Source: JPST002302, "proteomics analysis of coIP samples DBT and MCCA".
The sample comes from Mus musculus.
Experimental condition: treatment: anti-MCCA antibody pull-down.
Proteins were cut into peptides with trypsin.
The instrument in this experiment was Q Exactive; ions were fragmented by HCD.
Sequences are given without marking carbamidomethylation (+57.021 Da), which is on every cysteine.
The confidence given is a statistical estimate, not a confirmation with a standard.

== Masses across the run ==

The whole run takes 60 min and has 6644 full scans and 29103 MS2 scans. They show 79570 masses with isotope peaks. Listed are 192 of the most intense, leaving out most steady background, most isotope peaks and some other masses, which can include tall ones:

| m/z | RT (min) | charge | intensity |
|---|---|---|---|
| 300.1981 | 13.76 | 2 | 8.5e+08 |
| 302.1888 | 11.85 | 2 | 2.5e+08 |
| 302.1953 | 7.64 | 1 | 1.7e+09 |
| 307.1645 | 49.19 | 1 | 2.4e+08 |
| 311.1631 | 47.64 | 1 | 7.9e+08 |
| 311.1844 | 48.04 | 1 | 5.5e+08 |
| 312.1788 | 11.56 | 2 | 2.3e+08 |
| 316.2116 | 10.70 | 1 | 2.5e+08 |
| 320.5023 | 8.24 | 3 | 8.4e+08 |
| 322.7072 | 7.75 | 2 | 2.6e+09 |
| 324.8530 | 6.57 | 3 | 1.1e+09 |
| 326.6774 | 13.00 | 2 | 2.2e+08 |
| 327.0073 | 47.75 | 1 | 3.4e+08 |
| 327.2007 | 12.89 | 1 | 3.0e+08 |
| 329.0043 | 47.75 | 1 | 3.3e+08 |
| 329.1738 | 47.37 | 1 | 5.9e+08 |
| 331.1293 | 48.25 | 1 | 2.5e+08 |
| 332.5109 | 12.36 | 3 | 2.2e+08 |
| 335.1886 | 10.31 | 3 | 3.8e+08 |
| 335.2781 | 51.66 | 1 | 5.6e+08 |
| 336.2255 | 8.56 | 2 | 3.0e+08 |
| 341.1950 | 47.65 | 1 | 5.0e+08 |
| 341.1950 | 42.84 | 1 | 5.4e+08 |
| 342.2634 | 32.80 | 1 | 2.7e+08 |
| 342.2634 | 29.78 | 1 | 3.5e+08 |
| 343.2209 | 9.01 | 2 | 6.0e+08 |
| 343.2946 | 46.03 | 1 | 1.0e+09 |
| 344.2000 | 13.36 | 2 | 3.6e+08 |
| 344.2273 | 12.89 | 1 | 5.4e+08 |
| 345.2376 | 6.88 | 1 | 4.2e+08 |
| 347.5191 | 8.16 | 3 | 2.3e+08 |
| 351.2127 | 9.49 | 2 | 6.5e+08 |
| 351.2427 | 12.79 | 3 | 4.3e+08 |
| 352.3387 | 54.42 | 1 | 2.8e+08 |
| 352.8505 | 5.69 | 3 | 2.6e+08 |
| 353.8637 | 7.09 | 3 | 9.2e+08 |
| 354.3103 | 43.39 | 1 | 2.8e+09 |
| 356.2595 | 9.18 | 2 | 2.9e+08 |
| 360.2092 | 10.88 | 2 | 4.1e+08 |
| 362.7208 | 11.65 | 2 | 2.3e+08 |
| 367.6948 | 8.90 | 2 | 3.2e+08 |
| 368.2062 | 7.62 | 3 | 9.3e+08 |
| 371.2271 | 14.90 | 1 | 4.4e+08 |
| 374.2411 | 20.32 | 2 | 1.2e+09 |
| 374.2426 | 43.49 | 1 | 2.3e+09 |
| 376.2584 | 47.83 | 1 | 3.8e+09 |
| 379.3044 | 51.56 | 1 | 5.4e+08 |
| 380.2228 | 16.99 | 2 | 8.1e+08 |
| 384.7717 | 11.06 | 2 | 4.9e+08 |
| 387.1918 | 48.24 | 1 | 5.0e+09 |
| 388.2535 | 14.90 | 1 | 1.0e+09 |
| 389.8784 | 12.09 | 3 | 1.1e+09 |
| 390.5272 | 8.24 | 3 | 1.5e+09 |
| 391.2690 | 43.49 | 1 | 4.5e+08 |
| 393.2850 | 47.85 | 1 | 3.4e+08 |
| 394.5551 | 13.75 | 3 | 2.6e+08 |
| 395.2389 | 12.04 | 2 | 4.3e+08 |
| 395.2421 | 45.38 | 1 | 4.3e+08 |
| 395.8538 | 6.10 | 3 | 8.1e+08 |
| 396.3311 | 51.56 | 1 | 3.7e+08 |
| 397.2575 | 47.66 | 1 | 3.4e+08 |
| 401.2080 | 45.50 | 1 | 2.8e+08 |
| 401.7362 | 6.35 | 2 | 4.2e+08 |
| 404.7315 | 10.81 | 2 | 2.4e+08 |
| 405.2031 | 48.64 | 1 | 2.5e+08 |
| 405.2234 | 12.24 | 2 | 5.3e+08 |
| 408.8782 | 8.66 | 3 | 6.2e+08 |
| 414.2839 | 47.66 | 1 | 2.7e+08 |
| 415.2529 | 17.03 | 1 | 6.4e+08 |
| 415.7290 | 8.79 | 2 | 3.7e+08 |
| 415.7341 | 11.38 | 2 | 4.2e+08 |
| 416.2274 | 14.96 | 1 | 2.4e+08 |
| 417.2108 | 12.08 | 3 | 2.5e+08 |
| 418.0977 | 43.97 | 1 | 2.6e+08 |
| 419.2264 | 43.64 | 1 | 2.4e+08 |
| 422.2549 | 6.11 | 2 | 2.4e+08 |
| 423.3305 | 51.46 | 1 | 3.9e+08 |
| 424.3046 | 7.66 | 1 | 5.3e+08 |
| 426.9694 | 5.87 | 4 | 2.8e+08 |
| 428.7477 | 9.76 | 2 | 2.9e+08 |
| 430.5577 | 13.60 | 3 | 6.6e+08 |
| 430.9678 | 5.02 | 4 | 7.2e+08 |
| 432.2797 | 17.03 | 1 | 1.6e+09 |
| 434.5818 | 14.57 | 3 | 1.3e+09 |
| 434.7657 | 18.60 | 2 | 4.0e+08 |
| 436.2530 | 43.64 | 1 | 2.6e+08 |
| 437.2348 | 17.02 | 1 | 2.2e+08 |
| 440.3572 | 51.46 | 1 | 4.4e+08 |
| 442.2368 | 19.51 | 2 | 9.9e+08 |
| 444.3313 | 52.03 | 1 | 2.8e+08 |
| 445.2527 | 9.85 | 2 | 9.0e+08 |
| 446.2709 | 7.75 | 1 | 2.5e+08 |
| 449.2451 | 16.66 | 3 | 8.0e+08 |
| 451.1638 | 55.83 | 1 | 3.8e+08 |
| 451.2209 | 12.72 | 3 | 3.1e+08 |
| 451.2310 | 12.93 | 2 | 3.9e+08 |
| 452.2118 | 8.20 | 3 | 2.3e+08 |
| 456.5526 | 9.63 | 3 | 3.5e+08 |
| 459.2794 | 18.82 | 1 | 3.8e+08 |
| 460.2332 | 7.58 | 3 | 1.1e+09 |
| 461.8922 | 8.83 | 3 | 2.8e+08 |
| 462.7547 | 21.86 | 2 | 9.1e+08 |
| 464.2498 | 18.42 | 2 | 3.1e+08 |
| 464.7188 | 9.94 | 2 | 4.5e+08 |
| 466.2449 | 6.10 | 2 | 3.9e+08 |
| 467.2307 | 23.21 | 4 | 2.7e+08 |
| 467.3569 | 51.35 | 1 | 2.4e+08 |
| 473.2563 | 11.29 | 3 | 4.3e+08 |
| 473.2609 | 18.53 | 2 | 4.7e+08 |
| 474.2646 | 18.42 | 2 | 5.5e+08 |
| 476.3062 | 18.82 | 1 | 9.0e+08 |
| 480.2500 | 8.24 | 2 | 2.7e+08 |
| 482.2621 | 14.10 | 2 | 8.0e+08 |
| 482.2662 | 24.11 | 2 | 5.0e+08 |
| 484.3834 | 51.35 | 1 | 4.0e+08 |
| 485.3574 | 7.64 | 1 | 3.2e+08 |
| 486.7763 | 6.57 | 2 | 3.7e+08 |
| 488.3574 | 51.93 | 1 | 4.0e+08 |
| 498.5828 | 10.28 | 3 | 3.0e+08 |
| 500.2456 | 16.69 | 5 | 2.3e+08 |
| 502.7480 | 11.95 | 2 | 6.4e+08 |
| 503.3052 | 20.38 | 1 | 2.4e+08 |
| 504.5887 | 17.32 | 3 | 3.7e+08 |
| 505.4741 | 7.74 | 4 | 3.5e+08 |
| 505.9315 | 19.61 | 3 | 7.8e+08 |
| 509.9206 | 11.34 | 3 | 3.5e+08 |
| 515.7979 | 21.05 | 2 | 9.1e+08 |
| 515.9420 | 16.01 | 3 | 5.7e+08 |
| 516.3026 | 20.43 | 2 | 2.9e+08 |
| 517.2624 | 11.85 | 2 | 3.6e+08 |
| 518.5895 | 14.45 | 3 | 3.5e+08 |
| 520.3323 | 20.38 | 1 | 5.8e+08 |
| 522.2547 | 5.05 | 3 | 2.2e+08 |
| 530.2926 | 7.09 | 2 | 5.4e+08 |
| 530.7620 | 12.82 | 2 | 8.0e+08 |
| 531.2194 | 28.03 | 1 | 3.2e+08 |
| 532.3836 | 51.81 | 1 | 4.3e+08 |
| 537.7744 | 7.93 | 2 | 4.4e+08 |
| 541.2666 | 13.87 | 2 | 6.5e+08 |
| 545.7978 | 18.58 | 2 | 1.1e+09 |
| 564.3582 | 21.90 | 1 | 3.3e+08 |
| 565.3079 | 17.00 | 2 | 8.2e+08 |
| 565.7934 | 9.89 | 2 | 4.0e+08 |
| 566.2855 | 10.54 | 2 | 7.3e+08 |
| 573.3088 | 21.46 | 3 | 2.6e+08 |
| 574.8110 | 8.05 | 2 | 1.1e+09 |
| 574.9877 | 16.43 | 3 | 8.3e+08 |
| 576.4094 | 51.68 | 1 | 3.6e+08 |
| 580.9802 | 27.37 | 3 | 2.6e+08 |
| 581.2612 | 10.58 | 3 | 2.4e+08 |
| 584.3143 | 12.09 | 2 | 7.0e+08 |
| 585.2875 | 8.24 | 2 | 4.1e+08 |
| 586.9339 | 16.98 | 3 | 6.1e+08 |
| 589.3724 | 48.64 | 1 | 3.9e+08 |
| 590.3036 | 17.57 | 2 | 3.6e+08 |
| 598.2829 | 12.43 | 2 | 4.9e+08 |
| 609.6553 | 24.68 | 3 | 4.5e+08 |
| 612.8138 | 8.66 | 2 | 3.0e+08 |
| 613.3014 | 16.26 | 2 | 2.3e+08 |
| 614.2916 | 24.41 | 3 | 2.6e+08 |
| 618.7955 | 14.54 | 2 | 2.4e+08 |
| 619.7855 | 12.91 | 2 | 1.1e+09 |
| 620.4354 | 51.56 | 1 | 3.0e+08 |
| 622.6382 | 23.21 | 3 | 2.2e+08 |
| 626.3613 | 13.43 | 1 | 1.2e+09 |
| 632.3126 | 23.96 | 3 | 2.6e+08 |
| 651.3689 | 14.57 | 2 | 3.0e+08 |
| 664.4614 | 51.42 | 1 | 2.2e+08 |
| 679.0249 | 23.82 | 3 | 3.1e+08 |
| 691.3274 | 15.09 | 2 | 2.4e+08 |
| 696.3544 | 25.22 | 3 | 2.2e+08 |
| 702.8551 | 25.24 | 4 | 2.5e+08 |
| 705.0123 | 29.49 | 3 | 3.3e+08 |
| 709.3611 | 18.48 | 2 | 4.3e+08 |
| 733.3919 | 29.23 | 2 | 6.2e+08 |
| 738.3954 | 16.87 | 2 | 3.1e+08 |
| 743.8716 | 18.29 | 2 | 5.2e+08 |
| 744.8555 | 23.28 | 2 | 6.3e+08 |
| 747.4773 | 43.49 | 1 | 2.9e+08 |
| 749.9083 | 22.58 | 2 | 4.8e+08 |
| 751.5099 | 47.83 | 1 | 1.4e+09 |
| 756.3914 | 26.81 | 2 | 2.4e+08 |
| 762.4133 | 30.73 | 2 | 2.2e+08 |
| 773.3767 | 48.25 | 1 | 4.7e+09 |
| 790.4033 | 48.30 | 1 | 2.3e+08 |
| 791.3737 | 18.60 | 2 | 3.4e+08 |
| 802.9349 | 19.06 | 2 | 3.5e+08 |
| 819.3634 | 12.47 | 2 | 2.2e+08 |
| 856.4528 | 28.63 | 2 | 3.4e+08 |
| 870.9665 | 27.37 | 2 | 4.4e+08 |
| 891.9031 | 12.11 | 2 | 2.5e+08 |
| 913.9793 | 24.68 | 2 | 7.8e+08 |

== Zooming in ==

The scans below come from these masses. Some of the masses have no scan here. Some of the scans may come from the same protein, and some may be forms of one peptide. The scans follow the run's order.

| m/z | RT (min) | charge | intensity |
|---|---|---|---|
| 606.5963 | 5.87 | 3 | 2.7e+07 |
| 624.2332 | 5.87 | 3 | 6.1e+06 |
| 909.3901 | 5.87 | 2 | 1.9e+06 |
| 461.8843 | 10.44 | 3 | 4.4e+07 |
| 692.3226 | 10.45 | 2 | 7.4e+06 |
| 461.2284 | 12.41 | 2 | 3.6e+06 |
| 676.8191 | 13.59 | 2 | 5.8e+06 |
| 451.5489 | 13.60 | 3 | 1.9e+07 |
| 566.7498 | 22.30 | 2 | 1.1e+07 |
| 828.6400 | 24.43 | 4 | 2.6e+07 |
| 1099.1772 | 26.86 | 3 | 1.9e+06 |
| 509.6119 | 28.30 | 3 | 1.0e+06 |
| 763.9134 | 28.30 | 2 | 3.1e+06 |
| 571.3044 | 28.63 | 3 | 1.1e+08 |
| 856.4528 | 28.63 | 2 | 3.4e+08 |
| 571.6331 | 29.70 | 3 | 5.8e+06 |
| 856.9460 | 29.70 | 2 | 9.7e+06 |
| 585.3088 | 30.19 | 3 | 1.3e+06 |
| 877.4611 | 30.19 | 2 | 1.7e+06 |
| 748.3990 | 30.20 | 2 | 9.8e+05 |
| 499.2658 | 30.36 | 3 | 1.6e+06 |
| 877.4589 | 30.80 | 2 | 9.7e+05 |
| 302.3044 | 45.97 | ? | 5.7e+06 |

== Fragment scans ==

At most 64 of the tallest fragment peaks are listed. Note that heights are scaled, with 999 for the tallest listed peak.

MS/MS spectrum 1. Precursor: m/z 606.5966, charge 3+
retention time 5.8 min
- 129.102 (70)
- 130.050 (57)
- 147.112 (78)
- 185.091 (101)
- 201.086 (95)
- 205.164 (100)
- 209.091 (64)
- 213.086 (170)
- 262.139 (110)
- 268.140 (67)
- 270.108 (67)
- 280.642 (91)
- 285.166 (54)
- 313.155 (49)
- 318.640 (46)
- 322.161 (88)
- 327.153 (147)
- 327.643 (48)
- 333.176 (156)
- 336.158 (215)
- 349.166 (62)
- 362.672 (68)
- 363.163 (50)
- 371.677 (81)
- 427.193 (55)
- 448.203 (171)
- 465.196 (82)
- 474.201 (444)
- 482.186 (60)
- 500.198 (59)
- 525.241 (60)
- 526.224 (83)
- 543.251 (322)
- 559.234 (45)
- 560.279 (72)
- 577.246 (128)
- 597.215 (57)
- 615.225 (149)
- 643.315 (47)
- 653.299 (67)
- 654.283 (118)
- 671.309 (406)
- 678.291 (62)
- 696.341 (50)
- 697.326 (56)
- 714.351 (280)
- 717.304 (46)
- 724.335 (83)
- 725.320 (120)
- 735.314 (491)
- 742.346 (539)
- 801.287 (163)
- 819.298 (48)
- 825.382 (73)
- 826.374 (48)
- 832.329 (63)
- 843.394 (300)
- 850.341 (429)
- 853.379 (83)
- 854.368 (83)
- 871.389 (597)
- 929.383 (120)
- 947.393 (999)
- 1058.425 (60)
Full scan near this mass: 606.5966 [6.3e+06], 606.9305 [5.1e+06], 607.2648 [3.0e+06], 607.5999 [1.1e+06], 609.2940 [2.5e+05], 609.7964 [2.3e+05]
Suggested sequence: QREEQAEPDGTEDADK
Chance of being right: 0.99
Protein: Myosin-6 (Myh6, Q02566)
Matched peaks: y9 at 947.393; b7 at 871.389; b6 at 742.346; y7 at 735.314; y9^2 at 474.201; y8 at 850.341; b5 at 671.309; b4 at 543.251; a7 at 843.394; a6 at 714.351; b5^2 at 336.158; y4 at 448.203; int. PD at 213.086; y3 at 333.176; int. PDGTED at 615.225; b5-H2O^2 at 327.153; y5 at 577.246; b6-NH3 at 725.320; y9-H2O at 929.383; b5-NH3 at 654.283; y2 at 262.139; int. PD-CO at 185.091; int. AE at 201.086; b7-H2O at 853.379; b4-NH3 at 526.224; b7-NH3 at 854.368; b6-H2O at 724.335; y9-H2O^2 at 465.196; b6^2 at 371.677; y1 at 147.112; y1-H2O at 129.102; b6-H2O^2 at 362.672; b2-NH3 at 268.140; int. PDG at 270.108; b5-H2O at 653.299; y8-H2O at 832.329; y6 at 678.291; b4-H2O at 525.241; y10-H2O at 1058.425; int. PDGTE at 500.198; b7-H2O^2 at 427.193; b2 at 285.166; b6-NH3^2 at 363.163; b5-NH3^2 at 327.643; a5 at 643.315; y7-H2O at 717.304; y5-H2O at 559.234

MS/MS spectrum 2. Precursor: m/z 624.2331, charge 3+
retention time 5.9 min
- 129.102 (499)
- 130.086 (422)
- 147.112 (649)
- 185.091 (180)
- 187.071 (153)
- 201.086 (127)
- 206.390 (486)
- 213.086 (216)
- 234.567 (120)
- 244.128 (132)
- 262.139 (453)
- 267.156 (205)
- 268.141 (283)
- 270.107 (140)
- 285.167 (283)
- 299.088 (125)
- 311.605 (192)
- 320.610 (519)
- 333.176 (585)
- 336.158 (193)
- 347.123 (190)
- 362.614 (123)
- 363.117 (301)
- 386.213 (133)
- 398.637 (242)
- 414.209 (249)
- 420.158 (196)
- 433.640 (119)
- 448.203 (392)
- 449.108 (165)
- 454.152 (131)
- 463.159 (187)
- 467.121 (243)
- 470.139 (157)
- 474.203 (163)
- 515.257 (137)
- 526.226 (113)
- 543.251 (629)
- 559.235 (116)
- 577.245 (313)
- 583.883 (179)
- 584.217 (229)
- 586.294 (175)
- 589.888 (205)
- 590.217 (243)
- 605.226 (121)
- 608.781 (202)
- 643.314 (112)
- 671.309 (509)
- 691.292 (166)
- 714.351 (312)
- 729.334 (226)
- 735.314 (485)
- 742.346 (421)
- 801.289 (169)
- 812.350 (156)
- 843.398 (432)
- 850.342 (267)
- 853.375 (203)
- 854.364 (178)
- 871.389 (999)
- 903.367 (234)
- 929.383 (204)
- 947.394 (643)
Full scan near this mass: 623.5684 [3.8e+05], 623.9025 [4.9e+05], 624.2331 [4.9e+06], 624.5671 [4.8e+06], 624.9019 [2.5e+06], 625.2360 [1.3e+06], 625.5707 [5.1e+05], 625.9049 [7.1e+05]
Suggested sequence: not identified

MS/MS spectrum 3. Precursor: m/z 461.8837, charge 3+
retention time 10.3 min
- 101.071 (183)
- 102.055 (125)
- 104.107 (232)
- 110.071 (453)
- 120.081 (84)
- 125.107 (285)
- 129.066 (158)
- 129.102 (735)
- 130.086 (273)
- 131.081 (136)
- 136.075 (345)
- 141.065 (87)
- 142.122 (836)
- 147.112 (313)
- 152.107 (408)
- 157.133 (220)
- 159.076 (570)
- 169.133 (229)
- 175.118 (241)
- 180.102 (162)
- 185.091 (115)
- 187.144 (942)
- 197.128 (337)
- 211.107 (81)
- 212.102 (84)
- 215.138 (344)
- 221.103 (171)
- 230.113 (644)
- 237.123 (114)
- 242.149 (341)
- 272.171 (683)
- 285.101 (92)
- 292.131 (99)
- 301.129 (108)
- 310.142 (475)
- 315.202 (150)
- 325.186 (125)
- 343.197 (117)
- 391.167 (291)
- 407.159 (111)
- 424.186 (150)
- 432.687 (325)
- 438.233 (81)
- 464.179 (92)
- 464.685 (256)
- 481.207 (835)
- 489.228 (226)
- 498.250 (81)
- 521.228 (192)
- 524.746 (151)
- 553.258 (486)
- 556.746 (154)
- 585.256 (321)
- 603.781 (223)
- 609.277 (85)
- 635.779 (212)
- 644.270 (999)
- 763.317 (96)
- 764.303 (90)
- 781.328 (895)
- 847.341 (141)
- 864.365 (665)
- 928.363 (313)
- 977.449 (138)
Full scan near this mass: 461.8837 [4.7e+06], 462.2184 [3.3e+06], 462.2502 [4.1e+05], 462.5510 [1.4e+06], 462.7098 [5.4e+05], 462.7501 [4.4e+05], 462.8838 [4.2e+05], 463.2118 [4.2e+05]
Suggested sequence: LTGAIM[Oxidation]HYGNM[Dioxidation]K
Chance of being right: 0.90
Protein: Myosin-6 (Myh6, Q02566)
Matched peaks: y5 at 644.270; a2 at 187.144; y6 at 781.328; y4 at 481.207; y1-H2O at 129.102; y7-CH4SO at 864.365; int. TGA at 230.113; int. TG at 159.076; y10-CH4SO^2 at 553.258; y2 at 310.142; immonium H at 110.071; immonium Y at 136.075; b2 at 215.138; int. GAI at 242.149; b2-H2O at 197.128; y7-CH4SO^2 at 432.687; y10^2 at 585.256; y1 at 147.112; y7 at 928.363; y6^2 at 391.167; y1-NH3 at 130.086; y7^2 at 464.685; y8-CH4SO^2 at 489.228; y11-CH4SO^2 at 603.781; y11^2 at 635.779; y8^2 at 521.228; int. GA-CO at 101.071; int. GA at 129.066; y9^2 at 556.746; y9-CH4SO^2 at 524.746; y3 at 424.186; a4 at 315.202; y8-CH4SO at 977.449; int. TG-CO at 131.081; b4-H2O at 325.186; b4 at 343.197; y3-NH3 at 407.159; int. HY at 301.129; y2-H2O at 292.131; int. M[Oxidation]H at 285.101; y4-NH3 at 464.179; y6-NH3 at 764.303; int. TG-H2O at 141.065; int. TGA-H2O at 212.102

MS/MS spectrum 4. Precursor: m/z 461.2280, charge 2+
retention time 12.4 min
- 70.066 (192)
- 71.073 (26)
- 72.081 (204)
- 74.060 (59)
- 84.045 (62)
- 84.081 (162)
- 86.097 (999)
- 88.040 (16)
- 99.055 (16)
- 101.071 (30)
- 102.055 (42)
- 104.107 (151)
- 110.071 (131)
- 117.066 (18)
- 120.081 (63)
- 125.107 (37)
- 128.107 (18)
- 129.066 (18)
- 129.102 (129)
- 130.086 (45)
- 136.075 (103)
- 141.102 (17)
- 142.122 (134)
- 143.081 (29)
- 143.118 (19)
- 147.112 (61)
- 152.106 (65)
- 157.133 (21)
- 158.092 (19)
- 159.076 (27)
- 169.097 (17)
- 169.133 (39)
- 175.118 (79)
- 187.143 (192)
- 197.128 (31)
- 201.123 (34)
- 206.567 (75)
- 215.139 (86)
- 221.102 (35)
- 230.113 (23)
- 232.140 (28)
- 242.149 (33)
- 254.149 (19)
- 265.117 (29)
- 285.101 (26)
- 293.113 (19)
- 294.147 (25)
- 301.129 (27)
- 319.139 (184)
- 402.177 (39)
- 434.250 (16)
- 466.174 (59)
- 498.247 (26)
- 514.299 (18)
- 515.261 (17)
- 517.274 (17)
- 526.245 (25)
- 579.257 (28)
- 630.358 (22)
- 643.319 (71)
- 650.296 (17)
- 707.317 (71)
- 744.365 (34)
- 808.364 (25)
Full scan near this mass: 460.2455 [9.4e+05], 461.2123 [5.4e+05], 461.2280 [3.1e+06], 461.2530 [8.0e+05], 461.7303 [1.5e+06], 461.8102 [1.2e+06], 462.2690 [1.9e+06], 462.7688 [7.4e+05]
Against scan 3, this peptide measures about 462.19 Da lighter. Shared peaks include that scan's b2. Moved by the same mass: scan 3's y6 to 319.139 (y2 here), y7 to 466.174 (y3 here).
Suggested sequence: LTGAIM[Oxidation]HY
Chance of being right: 0.95
Protein: Myosin-6 (Myh6, Q02566)
Matched peaks: immonium L/I at 86.097; a2 at 187.143; y2 at 319.139; immonium H at 110.071; immonium Y at 136.075; b2 at 215.139; y6 at 707.317; y6-CH4SO at 643.319; y3 at 466.174; immonium T at 74.060; y3-CH4SO at 402.177; y7-CH4SO at 744.365; int. GAI at 242.149; b2-H2O at 197.128; int. GA-CO at 101.071; y4 at 579.257; int. TG at 159.076; y2-H2O at 301.129; int. M[Oxidation]H at 285.101; y7 at 808.364; int. TGA at 230.113; b3-H2O at 254.149; int. GA at 129.066; y5 at 650.296; y4-CH4SO at 515.261

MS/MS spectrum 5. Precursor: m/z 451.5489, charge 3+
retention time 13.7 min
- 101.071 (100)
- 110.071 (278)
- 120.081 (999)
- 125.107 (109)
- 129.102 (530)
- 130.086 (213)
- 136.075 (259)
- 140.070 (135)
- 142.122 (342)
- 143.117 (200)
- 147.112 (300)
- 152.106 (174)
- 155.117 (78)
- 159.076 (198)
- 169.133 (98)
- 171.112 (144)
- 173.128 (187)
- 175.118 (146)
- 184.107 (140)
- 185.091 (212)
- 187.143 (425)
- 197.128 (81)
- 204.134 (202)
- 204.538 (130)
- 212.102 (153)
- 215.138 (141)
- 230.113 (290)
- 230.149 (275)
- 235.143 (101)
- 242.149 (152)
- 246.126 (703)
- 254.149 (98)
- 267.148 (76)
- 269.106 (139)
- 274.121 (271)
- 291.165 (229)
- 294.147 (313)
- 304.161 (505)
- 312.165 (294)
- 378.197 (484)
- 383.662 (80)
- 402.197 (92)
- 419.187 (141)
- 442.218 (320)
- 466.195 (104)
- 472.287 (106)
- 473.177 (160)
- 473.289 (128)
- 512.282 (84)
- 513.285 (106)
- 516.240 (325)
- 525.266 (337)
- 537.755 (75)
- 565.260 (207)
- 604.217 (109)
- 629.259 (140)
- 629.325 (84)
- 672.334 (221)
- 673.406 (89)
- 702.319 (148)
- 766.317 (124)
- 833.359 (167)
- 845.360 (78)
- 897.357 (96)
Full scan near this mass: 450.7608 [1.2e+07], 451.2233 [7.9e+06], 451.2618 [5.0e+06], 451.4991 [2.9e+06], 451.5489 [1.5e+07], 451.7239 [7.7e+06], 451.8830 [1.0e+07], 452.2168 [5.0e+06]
Relative to scan 3, the neutral mass is about 31.00 Da lighter. Recurring here: that scan's b2 and y1. Moved by the same mass: that scan's y7 to 897.357.
Suggested sequence: LTGAIMHYGN[Deamidated]M[Oxidation]K
Chance of being right: 0.98
Protein: Myosin-6 (Myh6, Q02566)
Matched peaks: y1-H2O at 129.102; a2 at 187.143; y2 at 294.147; y1 at 147.112; immonium H at 110.071; y2-CH4SO at 230.149; immonium Y at 136.075; y1-NH3 at 130.086; y5-CH4SO at 565.260; y7-CH4SO at 833.359; y6-CH4SO at 702.319; b2 at 215.138; y5 at 629.259; y6 at 766.317; y4 at 466.195; b3-H2O at 254.149; y7 at 897.357; y4-CH4SO at 402.197; b2-H2O at 197.128; y6^2 at 383.662

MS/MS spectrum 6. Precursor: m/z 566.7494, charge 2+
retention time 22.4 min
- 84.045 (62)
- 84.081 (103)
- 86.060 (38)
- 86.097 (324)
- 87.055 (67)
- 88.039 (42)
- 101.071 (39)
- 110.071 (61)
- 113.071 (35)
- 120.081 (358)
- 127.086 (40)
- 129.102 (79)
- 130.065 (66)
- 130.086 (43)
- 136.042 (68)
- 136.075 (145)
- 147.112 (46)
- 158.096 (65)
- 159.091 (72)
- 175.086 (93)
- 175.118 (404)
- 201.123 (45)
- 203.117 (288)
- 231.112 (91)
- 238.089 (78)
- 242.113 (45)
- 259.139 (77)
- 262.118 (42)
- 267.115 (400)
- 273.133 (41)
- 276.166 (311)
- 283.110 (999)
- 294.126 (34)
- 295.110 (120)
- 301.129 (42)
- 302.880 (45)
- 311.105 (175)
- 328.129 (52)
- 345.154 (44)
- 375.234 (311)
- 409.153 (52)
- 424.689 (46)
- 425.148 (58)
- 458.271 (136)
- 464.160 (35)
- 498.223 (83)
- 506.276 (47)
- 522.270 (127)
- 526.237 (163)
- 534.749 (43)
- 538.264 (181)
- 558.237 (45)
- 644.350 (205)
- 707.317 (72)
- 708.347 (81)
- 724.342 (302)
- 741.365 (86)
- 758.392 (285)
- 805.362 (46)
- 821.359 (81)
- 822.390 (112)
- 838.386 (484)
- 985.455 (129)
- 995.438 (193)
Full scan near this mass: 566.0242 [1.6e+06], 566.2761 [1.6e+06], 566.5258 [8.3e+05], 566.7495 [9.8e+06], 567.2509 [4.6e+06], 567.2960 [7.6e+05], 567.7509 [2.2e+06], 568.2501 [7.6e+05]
Suggested sequence: M[Oxidation]FNWM[Dioxidation]VTR
Chance of being right: 0.55
Lower-ranked matches: M[Oxidation]FNW[Dioxidation]MVTR - 0.35
Localization is not certain.
Protein: Myosin-6 (Myh6, Q02566) (or a close relative)
Matched peaks (first sequence): y6 at 838.386; y1 at 175.118; a2 at 267.115; immonium F at 120.081; y2 at 276.166; y3 at 375.234; y5 at 724.342; y4 at 538.264; y7 at 985.455; b2 at 295.110; b2-CH4SO at 231.112; y6-NH3 at 821.359; y2-NH3 at 259.139; immonium W at 159.091; y5-NH3 at 707.317; immonium N at 87.055; b3 at 409.153; p-NH3^2 at 558.237; b3-CH4SO at 345.154; p-CH4SO^2 at 534.749; int. NWM[Dioxidation] at 464.160

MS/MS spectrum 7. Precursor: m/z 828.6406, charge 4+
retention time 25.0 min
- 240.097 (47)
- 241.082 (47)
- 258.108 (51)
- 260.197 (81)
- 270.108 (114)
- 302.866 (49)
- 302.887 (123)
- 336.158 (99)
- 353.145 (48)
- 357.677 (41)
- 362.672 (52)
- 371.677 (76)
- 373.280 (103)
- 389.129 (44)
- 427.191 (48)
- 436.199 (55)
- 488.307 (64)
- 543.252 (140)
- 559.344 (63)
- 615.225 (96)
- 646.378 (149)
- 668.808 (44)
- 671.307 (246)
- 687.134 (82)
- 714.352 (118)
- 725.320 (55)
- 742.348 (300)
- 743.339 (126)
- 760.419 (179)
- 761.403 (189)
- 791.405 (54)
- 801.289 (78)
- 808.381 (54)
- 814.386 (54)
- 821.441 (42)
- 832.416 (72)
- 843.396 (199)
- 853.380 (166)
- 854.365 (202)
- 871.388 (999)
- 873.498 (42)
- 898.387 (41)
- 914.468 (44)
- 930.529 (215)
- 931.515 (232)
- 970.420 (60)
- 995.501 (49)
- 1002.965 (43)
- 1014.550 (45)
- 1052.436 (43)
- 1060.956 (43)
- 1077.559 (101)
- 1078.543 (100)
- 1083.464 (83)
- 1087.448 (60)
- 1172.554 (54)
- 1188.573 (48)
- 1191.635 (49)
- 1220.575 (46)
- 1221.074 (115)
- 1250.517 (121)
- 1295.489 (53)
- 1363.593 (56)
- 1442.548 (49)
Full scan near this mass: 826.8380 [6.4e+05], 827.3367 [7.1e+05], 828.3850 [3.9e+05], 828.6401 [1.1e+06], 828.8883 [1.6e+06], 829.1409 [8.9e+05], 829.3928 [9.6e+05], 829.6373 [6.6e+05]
Suggested sequence: QREEQAEPDGTEDADKSAYLM[Oxidation]GLNSADLLK with an M+1 precursor
Chance of being right: 0.85
Lower-ranked matches: QREEQAEPDGTEDADKSAYLM[Oxidation]GLN[Deamidated]SADLLK - 0.05
The 1 Da shift has two readings: isotope or deamidation.
Protein: Myosin-6 (Myh6, Q02566)
Matched peaks (first sequence): b7 at 871.388; b6 at 742.348; b5 at 671.307; y9 at 930.529; b7-NH3 at 854.365; a7 at 843.396; y7 at 760.419; b7-H2O at 853.380; y6 at 646.378; b4 at 543.252; a6 at 714.352; y23^2+i at 1221.074; int. PDG at 270.108; y3 at 373.280; y10 at 1077.559; b5^2 at 336.158; int. PDGTED at 615.225; b9 at 1083.464; y2 at 260.197; b6^2 at 371.677; y4 at 488.307; y5 at 559.344; b18-H2O^2 at 970.420; b6-NH3 at 725.320; b7^2 at 436.199; b6-H2O^2 at 362.672; int. EQ at 258.108; y23-CH4SO^2 at 1188.573; b7-H2O^2 at 427.191; int. EQ-H2O at 240.097; y23^2 at 1220.575; b19-NH3^2 at 1052.436; b19^2 at 1060.956; y8 at 873.498

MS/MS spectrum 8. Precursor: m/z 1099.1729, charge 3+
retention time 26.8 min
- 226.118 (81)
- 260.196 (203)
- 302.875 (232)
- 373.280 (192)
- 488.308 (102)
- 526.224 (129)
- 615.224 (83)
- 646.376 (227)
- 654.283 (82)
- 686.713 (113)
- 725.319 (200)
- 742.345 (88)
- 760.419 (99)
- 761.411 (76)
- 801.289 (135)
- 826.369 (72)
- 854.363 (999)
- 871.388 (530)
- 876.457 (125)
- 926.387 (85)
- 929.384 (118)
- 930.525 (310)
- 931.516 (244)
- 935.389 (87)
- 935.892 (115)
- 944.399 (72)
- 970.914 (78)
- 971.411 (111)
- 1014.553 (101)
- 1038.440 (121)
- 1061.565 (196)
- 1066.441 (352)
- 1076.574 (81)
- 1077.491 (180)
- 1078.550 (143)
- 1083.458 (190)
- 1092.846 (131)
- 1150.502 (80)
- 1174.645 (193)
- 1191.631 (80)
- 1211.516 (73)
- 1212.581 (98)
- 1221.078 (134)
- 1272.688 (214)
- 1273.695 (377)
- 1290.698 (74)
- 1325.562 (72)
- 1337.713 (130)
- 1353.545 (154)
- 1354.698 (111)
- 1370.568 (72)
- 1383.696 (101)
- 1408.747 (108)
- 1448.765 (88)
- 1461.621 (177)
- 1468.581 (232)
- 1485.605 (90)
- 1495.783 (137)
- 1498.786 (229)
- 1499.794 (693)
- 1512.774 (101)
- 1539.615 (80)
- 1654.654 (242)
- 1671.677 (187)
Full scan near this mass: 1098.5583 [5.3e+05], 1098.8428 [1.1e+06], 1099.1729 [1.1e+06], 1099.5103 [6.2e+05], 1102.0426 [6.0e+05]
Suggested sequence: QREEQAEPDGTEDADKSAYLMGLNSADLLK with an M+1 precursor
Chance of being right: 0.90
Protein: Myosin-6 (Myh6, Q02566)
Matched peaks: b7-NH3 at 854.363; b7 at 871.388; b9-NH3 at 1066.441; y9 at 930.525; b15-NH3 at 1654.654; b13-NH3 at 1468.581; y6 at 646.376; y2 at 260.196; b6-NH3 at 725.319; y10 at 1061.565; y11 at 1174.645; y3 at 373.280; b9 at 1083.458; b15 at 1671.677; b12-NH3 at 1353.545; y14 at 1495.783; p-H2O^3 at 1092.846; y12 at 1337.713; b4-NH3 at 526.224; b17-NH3^2+i at 935.892; b18-NH3^2+i at 971.411; y13 at 1408.747; y4 at 488.308; y7 at 760.419; y23^2 at 1212.581; b13 at 1485.605; b6 at 742.345; b17-NH3^2 at 935.389; int. PDGTED at 615.224; b5-NH3 at 654.283; b14-NH3 at 1539.615; b18-NH3^2 at 970.914; b22^2 at 1211.516; b12 at 1370.568

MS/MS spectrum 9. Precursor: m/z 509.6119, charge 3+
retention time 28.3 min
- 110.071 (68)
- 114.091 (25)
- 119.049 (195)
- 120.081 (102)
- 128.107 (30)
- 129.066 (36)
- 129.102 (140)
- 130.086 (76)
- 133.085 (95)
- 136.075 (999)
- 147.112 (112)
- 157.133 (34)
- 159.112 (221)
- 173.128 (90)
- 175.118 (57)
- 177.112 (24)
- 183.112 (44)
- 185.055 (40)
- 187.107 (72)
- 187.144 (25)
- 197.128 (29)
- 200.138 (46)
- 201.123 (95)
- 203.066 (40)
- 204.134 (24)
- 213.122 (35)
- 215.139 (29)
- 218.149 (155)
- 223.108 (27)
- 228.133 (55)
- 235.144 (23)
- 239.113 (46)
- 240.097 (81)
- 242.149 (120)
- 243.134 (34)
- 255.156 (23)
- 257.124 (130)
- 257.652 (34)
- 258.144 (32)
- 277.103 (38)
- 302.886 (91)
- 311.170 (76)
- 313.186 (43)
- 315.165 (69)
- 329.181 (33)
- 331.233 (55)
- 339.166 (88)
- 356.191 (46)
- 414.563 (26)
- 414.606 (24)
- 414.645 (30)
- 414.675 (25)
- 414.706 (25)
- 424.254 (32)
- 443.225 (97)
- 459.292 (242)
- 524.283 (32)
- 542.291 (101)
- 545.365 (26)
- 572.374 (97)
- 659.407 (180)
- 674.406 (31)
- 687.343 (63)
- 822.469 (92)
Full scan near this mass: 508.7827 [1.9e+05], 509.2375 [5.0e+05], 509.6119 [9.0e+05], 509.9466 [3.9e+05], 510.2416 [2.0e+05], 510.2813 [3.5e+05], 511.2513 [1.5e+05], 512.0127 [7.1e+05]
Suggested sequence: SVQQVYYSIGALAK
Chance of being right: 0.99
Protein: Myosin-6 (Myh6, Q02566)
Matched peaks: immonium Y at 136.075; y5 at 459.292; a2 at 159.112; y7 at 659.407; y2 at 218.149; y1-H2O at 129.102; int. QQ at 257.124; int. IGA at 242.149; y1 at 147.112; b5 at 542.291; b4 at 443.225; y6 at 572.374; y2-NH3 at 201.123; y8 at 822.469; y1-NH3 at 130.086; b2 at 187.107; b3 at 315.165; b6-H2O at 687.343; y3 at 331.233; int. VQ at 228.133; y2-H2O at 200.138; int. VQQ at 356.191; int. GALA at 313.186; int. GA at 129.066; int. SIGA at 329.181; int. SIG at 258.144; b5-H2O at 524.283

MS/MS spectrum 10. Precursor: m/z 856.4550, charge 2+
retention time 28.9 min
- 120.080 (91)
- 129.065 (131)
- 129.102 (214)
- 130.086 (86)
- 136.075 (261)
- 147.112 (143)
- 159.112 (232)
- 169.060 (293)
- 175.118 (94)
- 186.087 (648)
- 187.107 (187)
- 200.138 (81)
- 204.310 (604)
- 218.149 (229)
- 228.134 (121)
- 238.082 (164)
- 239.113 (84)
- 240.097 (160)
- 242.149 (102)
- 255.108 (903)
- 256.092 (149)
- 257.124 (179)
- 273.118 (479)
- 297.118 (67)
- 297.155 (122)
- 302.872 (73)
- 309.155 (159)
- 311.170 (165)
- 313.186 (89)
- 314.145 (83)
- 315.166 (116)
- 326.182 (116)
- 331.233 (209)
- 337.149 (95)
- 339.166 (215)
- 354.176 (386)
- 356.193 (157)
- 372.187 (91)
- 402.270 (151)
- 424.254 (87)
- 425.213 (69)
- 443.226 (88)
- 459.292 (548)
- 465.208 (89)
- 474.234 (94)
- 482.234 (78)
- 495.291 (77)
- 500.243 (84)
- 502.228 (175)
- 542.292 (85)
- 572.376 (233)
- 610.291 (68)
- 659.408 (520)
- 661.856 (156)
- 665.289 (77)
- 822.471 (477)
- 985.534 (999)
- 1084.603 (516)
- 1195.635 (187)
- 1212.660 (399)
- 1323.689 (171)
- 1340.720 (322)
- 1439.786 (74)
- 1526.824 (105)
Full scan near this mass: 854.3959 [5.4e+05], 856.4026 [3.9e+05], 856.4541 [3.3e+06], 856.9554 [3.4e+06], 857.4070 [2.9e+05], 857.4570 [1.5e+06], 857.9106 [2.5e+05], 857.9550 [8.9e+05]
Compared with scan 9, this peptide measures about 185.08 Da heavier. Shared peaks include that scan's y1, y2, y3, y5, y6, y7 and y8. Moved by the same mass: scan 9's b2 to 372.187 (b4 here), b3 to 500.243 (b5 here).
Suggested sequence: GQSVQQVYYSIGALAK
Chance of being right: 0.99
Protein: Myosin-6 (Myh6, Q02566)
Matched peaks: y9 at 985.534; b3-H2O at 255.108; b2 at 186.087; y5 at 459.292; y7 at 659.408; y10 at 1084.603; b3 at 273.118; y8 at 822.471; y11 at 1212.660; b4-H2O at 354.176; y12 at 1340.720; b2-NH3 at 169.060; immonium Y at 136.075; y6 at 572.376; int. SV-CO at 159.112; y2 at 218.149; y1-H2O at 129.102; y3 at 331.233; int. SV at 187.107; y11-NH3 at 1195.635; int. QQ at 257.124; y12-NH3 at 1323.689; int. VQQ at 356.193; y12-H2O^2 at 661.856; y4 at 402.270; b3-NH3 at 256.092; y1 at 147.112; int. GA at 129.065; int. QSV-H2O at 297.155; int. VQ at 228.134; int. QSV at 315.166; y14 at 1526.824; int. IGA at 242.149; b4 at 372.187; int. GALA at 313.186; int. QSVQ at 443.226; y1-NH3 at 130.086; b5 at 500.243; y2-H2O at 200.138; b5-H2O at 482.234; y13 at 1439.786; b6-H2O at 610.291

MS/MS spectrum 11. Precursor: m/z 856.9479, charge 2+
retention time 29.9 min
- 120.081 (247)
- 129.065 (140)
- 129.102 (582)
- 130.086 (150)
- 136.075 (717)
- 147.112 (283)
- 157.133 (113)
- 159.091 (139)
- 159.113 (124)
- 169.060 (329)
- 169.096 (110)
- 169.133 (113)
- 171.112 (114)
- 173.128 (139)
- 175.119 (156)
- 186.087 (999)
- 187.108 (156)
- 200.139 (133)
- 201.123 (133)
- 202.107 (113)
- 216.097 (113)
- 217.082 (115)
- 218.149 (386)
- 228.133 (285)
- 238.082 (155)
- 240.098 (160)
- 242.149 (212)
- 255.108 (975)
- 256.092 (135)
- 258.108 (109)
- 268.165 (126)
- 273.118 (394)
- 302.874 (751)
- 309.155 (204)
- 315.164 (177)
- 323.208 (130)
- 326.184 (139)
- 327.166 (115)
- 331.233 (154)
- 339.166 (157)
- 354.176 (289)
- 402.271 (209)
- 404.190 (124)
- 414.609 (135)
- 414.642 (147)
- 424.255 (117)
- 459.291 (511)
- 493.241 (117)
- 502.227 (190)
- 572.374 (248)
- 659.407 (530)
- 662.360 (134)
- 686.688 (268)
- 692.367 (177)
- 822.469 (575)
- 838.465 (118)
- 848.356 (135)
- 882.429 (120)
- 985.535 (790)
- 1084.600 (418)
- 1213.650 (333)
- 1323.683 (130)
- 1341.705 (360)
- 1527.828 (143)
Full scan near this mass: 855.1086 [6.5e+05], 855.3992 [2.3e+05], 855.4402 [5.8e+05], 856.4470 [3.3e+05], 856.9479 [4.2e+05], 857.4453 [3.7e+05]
Against scan 10, the neutral mass is about 0.99 Da heavier. The peaks in common include scan 10's y3, y4, y5, y6, y7, y8, y9 and y10. Shifted by that mass: scan 10's y11 to 1213.650, y12 to 1341.705.
Suggested sequence: GQSVQQ[Deamidated]VYYSIGALAK
Chance of being right: 0.85
Lower-ranked matches: GQSVQ[Deamidated]QVYYSIGALAK - 0.15
Localization is not certain.
Protein: Myosin-6 (Myh6, Q02566)
Matched peaks (first sequence): b2 at 186.087; b3-H2O at 255.108; y9 at 985.535; immonium Y at 136.075; y1-H2O at 129.102; y8 at 822.469; y7 at 659.407; y5 at 459.291; y10 at 1084.600; b3 at 273.118; y2 at 218.149; y12 at 1341.705; y11 at 1213.650; b2-NH3 at 169.060; b4-H2O at 354.176; int. VQ at 228.133; y1 at 147.112; y6 at 572.374; int. IGA at 242.149; y4 at 402.271; int. QSV at 315.164; int. SV at 187.108; y3 at 331.233; y1-NH3 at 130.086; int. GA at 129.065; b3-NH3 at 256.092; y2-NH3 at 201.123; y2-H2O at 200.139; y12-H2O at 1323.683; int. SV-CO at 159.113; int. IG at 171.112; int. QS at 216.097; int. SV-H2O at 169.096; int. QQ[Deamidated] at 258.108

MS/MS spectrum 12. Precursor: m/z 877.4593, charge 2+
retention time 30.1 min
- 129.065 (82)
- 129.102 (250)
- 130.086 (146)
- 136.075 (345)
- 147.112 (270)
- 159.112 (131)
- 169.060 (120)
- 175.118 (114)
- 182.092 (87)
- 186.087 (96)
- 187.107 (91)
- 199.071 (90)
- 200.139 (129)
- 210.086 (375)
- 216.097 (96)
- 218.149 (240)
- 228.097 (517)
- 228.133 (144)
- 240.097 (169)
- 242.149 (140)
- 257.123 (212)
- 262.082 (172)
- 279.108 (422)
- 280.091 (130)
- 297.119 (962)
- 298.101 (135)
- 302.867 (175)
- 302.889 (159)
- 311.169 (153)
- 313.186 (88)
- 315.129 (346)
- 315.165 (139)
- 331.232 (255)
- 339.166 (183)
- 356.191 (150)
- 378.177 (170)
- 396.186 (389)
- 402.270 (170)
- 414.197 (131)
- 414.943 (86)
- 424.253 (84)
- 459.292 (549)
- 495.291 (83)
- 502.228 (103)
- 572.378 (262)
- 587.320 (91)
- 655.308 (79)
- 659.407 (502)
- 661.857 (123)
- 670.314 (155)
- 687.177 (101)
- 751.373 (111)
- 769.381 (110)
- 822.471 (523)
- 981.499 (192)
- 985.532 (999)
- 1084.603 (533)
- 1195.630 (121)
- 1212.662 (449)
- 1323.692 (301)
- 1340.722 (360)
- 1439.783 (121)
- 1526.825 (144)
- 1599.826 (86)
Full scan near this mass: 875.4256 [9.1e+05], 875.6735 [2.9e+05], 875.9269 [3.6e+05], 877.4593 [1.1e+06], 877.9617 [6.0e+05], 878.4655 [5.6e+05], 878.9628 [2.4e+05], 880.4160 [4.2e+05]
Compared with scan 10, this peptide measures about 42.01 Da heavier. The peaks in common include scan 10's y7, y8, y9, y10, y11, y12, y13 and y14. Shifted by that mass: that scan's b2 to 228.097, b3 to 315.129, b4 to 414.197.
Suggested sequence: [Acetyl]-GQSVQQVYYSIGALAK
Chance of being right: 0.80
Lower-ranked matches: other - 0.20
Protein: Myosin-6 (Myh6, Q02566), if the peptide is right
Matched peaks: y9 at 985.532; b3-H2O at 297.119; y5 at 459.292; y10 at 1084.603; y8 at 822.471; b2 at 228.097; y7 at 659.407; y11 at 1212.662; b4-H2O at 396.186; b2-H2O at 210.086; y12 at 1340.722; b3 at 315.129; immonium Y at 136.075; y12-NH3 at 1323.692; y1 at 147.112; y6 at 572.378; y3 at 331.232; y1-H2O at 129.102; y2 at 218.149; int. QQ at 257.123; y4 at 402.270; b6 at 670.314; int. VQQ at 356.191; y1-NH3 at 130.086; int. VQ at 228.133; y14 at 1526.825; int. IGA at 242.149; int. QSV at 315.165; b3-NH3 at 298.101; int. SV-CO at 159.112; b4 at 414.197; y2-H2O at 200.139; y12-H2O^2 at 661.857; y11-NH3 at 1195.630; y13 at 1439.783; b7-H2O at 751.373; b7 at 769.381; int. QS at 216.097; int. SV at 187.107; int. GALA at 313.186; int. GA at 129.065

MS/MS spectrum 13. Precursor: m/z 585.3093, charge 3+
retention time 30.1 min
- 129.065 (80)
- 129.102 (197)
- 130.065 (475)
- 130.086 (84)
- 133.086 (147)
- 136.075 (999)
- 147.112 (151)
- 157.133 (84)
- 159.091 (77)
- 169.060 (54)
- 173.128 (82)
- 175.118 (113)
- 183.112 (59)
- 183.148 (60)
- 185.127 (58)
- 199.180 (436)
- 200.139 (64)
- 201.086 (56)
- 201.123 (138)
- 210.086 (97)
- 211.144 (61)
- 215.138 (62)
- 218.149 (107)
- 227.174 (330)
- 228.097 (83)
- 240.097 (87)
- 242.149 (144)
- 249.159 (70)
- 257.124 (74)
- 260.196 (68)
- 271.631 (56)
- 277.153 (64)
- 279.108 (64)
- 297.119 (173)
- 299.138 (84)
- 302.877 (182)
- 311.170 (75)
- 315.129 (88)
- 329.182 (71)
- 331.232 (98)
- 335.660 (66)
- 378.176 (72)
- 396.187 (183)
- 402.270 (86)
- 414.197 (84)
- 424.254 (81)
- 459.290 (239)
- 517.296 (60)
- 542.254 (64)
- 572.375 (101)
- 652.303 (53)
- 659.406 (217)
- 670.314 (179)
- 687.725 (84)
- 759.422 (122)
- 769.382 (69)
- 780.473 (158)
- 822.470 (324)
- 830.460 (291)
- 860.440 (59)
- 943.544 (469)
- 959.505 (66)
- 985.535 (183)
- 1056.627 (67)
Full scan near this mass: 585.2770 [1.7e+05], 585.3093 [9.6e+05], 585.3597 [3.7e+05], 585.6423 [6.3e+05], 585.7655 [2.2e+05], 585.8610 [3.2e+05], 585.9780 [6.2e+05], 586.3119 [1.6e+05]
Against scan 10, this peptide measures about 42.01 Da heavier. Shared peaks include that scan's y2, y3, y4, y5, y6, y7, y8 and y9. Moved by the same mass: scan 10's b2 to 228.097, b3 to 315.129, b4 to 414.197, b5 to 542.254.
Suggested sequence: [Acetyl]-GQSVQQVYYSIGALAK
Chance of being right: 0.85
Lower-ranked matches: other - 0.15
Protein: Myosin-6 (Myh6, Q02566)
Matched peaks: immonium Y at 136.075; y8 at 822.470; y5 at 459.290; y7 at 659.406; y1-H2O at 129.102; b4-H2O at 396.187; y9 at 985.535; b6 at 670.314; b3-H2O at 297.119; y1 at 147.112; int. IGA at 242.149; y2-NH3 at 201.123; y2 at 218.149; y6 at 572.375; y3 at 331.232; b2-H2O at 210.086; b3 at 315.129; y4 at 402.270; y1-NH3 at 130.086; b4 at 414.197; int. AL-CO at 157.133; b2 at 228.097; int. GA at 129.065; int. QQ at 257.124; int. SIGA at 329.182; b7 at 769.382; b5 at 542.254; y2-H2O at 200.139; int. AL at 185.127; b6-H2O at 652.303

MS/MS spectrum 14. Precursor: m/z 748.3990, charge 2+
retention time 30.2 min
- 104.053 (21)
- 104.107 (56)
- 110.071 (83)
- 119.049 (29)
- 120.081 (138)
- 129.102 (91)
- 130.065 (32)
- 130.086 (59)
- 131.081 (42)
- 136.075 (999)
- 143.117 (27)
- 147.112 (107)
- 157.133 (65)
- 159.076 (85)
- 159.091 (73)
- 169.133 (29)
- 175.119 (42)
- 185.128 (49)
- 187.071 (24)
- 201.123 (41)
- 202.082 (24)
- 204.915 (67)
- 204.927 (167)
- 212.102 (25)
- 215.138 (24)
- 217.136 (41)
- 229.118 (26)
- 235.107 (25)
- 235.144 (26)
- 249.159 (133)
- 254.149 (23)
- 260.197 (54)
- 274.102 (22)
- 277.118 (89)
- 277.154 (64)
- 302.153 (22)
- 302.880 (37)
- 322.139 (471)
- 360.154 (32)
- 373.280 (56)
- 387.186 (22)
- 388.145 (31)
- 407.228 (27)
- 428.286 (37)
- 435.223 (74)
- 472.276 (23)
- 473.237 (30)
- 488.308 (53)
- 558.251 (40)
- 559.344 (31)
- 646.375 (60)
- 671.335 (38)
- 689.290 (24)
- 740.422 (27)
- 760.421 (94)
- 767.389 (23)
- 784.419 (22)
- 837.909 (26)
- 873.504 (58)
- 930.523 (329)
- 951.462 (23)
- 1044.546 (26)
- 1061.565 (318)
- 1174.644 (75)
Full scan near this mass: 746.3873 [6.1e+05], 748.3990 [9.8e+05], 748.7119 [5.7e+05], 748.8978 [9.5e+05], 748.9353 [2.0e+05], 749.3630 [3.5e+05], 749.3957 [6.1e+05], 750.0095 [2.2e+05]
Suggested sequence: SAYLMGLNSADLLK
Chance of being right: 0.90
Protein: Myosin-6 (Myh6, Q02566) (or a close relative)
Matched peaks: immonium Y at 136.075; b3 at 322.139; y9 at 930.523; y10 at 1061.565; int. YL-CO at 249.159; y1 at 147.112; y7 at 760.421; y1-H2O at 129.102; b2 at 159.076; y11 at 1174.644; b4 at 435.223; int. YL at 277.154; y6 at 646.375; y1-NH3 at 130.086; y8 at 873.504; y3 at 373.280; y2 at 260.197; y4 at 488.308; a2 at 131.081; int. DL-CO at 201.123; int. NSAD at 388.145; y5 at 559.344; a4 at 407.228; y10-NH3 at 1044.546; int. DL at 229.118; int. AY at 235.107; int. AD at 187.071; int. NS at 202.082; int. SAD at 274.102; int. LMG at 302.153; int. SADL at 387.186; immonium M at 104.053

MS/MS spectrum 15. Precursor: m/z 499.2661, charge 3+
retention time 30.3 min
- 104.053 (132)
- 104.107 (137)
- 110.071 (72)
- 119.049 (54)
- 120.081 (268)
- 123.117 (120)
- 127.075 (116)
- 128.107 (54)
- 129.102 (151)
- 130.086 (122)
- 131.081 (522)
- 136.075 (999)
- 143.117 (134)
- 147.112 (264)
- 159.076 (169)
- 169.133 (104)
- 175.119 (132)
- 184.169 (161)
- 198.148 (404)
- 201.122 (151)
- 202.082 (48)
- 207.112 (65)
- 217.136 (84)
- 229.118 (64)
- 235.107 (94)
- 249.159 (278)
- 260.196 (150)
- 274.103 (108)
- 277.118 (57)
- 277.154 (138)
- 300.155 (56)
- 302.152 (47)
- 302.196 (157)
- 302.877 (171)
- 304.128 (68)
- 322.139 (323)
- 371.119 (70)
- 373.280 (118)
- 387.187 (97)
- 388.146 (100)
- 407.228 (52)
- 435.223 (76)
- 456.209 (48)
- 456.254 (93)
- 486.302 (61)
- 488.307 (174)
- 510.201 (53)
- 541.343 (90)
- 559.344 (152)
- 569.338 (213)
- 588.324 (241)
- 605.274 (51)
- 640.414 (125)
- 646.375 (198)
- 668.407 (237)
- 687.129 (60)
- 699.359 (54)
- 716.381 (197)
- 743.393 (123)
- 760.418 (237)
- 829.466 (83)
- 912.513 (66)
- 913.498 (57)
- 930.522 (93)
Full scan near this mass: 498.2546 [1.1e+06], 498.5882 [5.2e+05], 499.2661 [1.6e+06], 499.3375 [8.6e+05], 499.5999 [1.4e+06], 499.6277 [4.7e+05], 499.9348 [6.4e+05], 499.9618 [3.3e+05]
The same neutral mass as scan 14, in a different charge state and at about the same time. Recurring here: that scan's y1, y2, y3, y4, y5, y6, y7 and y9.
Suggested sequence: SAYLMGLNSADLLK
Chance of being right: 0.99
Protein: Myosin-6 (Myh6, Q02566) (or a close relative)
Matched peaks: immonium Y at 136.075; a2 at 131.081; b3 at 322.139; int. YL-CO at 249.159; y1 at 147.112; y7 at 760.418; y6 at 646.375; y4 at 488.307; b2 at 159.076; y5 at 559.344; y1-H2O at 129.102; int. DL-CO at 201.122; y2 at 260.196; int. YL at 277.154; immonium M at 104.053; y7-NH3 at 743.393; y1-NH3 at 130.086; y3 at 373.280; int. SAD at 274.103; int. NSAD at 388.146; int. SADL at 387.187; int. AY at 235.107; y9 at 930.522; b4 at 435.223; b3-H2O at 304.128; y9-H2O at 912.513; int. AY-CO at 207.112; int. DL at 229.118; y9-NH3 at 913.498; int. ADL at 300.155; a4 at 407.228; b6-H2O at 605.274; int. NS at 202.082; int. LMG at 302.152

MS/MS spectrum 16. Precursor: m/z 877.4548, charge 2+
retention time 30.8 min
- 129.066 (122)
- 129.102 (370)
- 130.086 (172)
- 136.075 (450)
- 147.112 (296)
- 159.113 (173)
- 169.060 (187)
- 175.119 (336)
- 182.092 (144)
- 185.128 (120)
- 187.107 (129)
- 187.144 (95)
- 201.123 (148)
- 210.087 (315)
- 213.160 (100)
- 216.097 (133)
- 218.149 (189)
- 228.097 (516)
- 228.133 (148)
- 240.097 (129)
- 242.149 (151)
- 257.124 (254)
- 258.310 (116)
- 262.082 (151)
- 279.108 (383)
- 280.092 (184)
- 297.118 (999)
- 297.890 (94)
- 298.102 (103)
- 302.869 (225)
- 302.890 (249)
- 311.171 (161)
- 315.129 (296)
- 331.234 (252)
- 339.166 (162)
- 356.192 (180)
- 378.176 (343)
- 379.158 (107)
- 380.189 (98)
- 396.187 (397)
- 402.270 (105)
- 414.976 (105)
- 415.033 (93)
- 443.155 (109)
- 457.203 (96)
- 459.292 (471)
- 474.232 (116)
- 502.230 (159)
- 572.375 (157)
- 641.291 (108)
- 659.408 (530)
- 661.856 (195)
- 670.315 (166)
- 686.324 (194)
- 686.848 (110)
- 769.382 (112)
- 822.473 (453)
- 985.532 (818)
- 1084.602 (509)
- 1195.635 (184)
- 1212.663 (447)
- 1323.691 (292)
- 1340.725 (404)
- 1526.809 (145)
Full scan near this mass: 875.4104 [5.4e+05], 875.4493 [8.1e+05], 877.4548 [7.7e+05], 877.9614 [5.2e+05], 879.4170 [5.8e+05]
The same neutral mass as scan 13, at another charge. The peaks in common include scan 13's y2, y3, y4, y5, y6, y7, y8 and y9.
Suggested sequence: [Acetyl]-GQSVQQVYYSIGALAK
Chance of being right: 0.80
Lower-ranked matches: other - 0.20
Protein: Myosin-6 (Myh6, Q02566), if the peptide is right
Matched peaks: b3-H2O at 297.118; y9 at 985.532; y7 at 659.408; b2 at 228.097; y10 at 1084.602; y5 at 459.292; y8 at 822.473; immonium Y at 136.075; y11 at 1212.663; y12 at 1340.725; b4-H2O at 396.187; y1-H2O at 129.102; b2-H2O at 210.087; y1 at 147.112; b3 at 315.129; y12-NH3 at 1323.691; int. QQ at 257.124; y3 at 331.234; y12-H2O^2 at 661.856; y2 at 218.149; y11-NH3 at 1195.635; int. VQQ at 356.192; int. SV-CO at 159.113; y1-NH3 at 130.086; b6 at 670.315; y6 at 572.375; int. IGA at 242.149; int. VQ at 228.133; y2-NH3 at 201.123; y14 at 1526.809; int. QS at 216.097; int. SV at 187.107; int. GA at 129.066; int. AL at 185.128; b7 at 769.382; y4 at 402.270; b3-NH3 at 298.102

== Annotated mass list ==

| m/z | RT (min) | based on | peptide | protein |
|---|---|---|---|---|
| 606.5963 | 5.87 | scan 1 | QREEQAEPDGTEDADK | Myh6 |
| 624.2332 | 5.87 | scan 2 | unknown | - |
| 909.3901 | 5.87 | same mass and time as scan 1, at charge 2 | QREEQAEPDGTEDADK | Myh6 |
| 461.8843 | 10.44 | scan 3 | LTGAIM[Oxidation]HYGNM[Dioxidation]K | Myh6 |
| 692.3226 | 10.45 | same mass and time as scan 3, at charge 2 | LTGAIM[Oxidation]HYGNM[Dioxidation]K | Myh6 |
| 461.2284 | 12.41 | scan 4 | LTGAIM[Oxidation]HY | Myh6 |
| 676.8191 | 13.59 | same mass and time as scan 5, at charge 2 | LTGAIMHYGN[Deamidated]M[Oxidation]K | Myh6 |
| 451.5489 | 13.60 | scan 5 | LTGAIMHYGN[Deamidated]M[Oxidation]K | Myh6 |
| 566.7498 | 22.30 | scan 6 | M[Oxidation]FNWM[Dioxidation]VTR (site uncertain) | Myh6 (or a close relative) |
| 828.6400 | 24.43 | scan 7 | QREEQAEPDGTEDADKSAYLM[Oxidation]GLNSADLLK with an M+1 precursor | Myh6 |
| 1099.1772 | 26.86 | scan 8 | QREEQAEPDGTEDADKSAYLMGLNSADLLK with an M+1 precursor | Myh6 |
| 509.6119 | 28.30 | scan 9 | SVQQVYYSIGALAK | Myh6 |
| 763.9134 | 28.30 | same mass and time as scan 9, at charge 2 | SVQQVYYSIGALAK | Myh6 |
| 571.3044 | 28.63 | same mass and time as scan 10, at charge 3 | GQSVQQVYYSIGALAK | Myh6 |
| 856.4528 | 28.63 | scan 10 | GQSVQQVYYSIGALAK | Myh6 |
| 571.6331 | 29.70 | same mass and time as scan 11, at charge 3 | GQSVQQ[Deamidated]VYYSIGALAK (site uncertain) | Myh6 |
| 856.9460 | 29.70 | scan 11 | GQSVQQ[Deamidated]VYYSIGALAK (site uncertain) | Myh6 |
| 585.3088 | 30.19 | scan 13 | [Acetyl]-GQSVQQVYYSIGALAK | Myh6 |
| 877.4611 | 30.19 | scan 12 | [Acetyl]-GQSVQQVYYSIGALAK (uncertain) | Myh6, if the peptide is right |
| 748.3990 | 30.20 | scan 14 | SAYLMGLNSADLLK | Myh6 (or a close relative) |
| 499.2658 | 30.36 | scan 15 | SAYLMGLNSADLLK | Myh6 (or a close relative) |
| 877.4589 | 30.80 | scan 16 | [Acetyl]-GQSVQQVYYSIGALAK (uncertain) | Myh6, if the peptide is right |
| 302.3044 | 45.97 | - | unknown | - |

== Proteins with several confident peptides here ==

- Scans 1, 3, 4, 5, 6, 7, 8, 9, 10, 11, 13, 14 and 15: 8 peptides of Myosin-6 (Myh6, Q02566). These scans cover residues 353-364, 369-398, 415-430 and 436-443 of its 1938 residues. 2 of the peptides could also come from a close relative. Scans 12 and 16 may belong here too.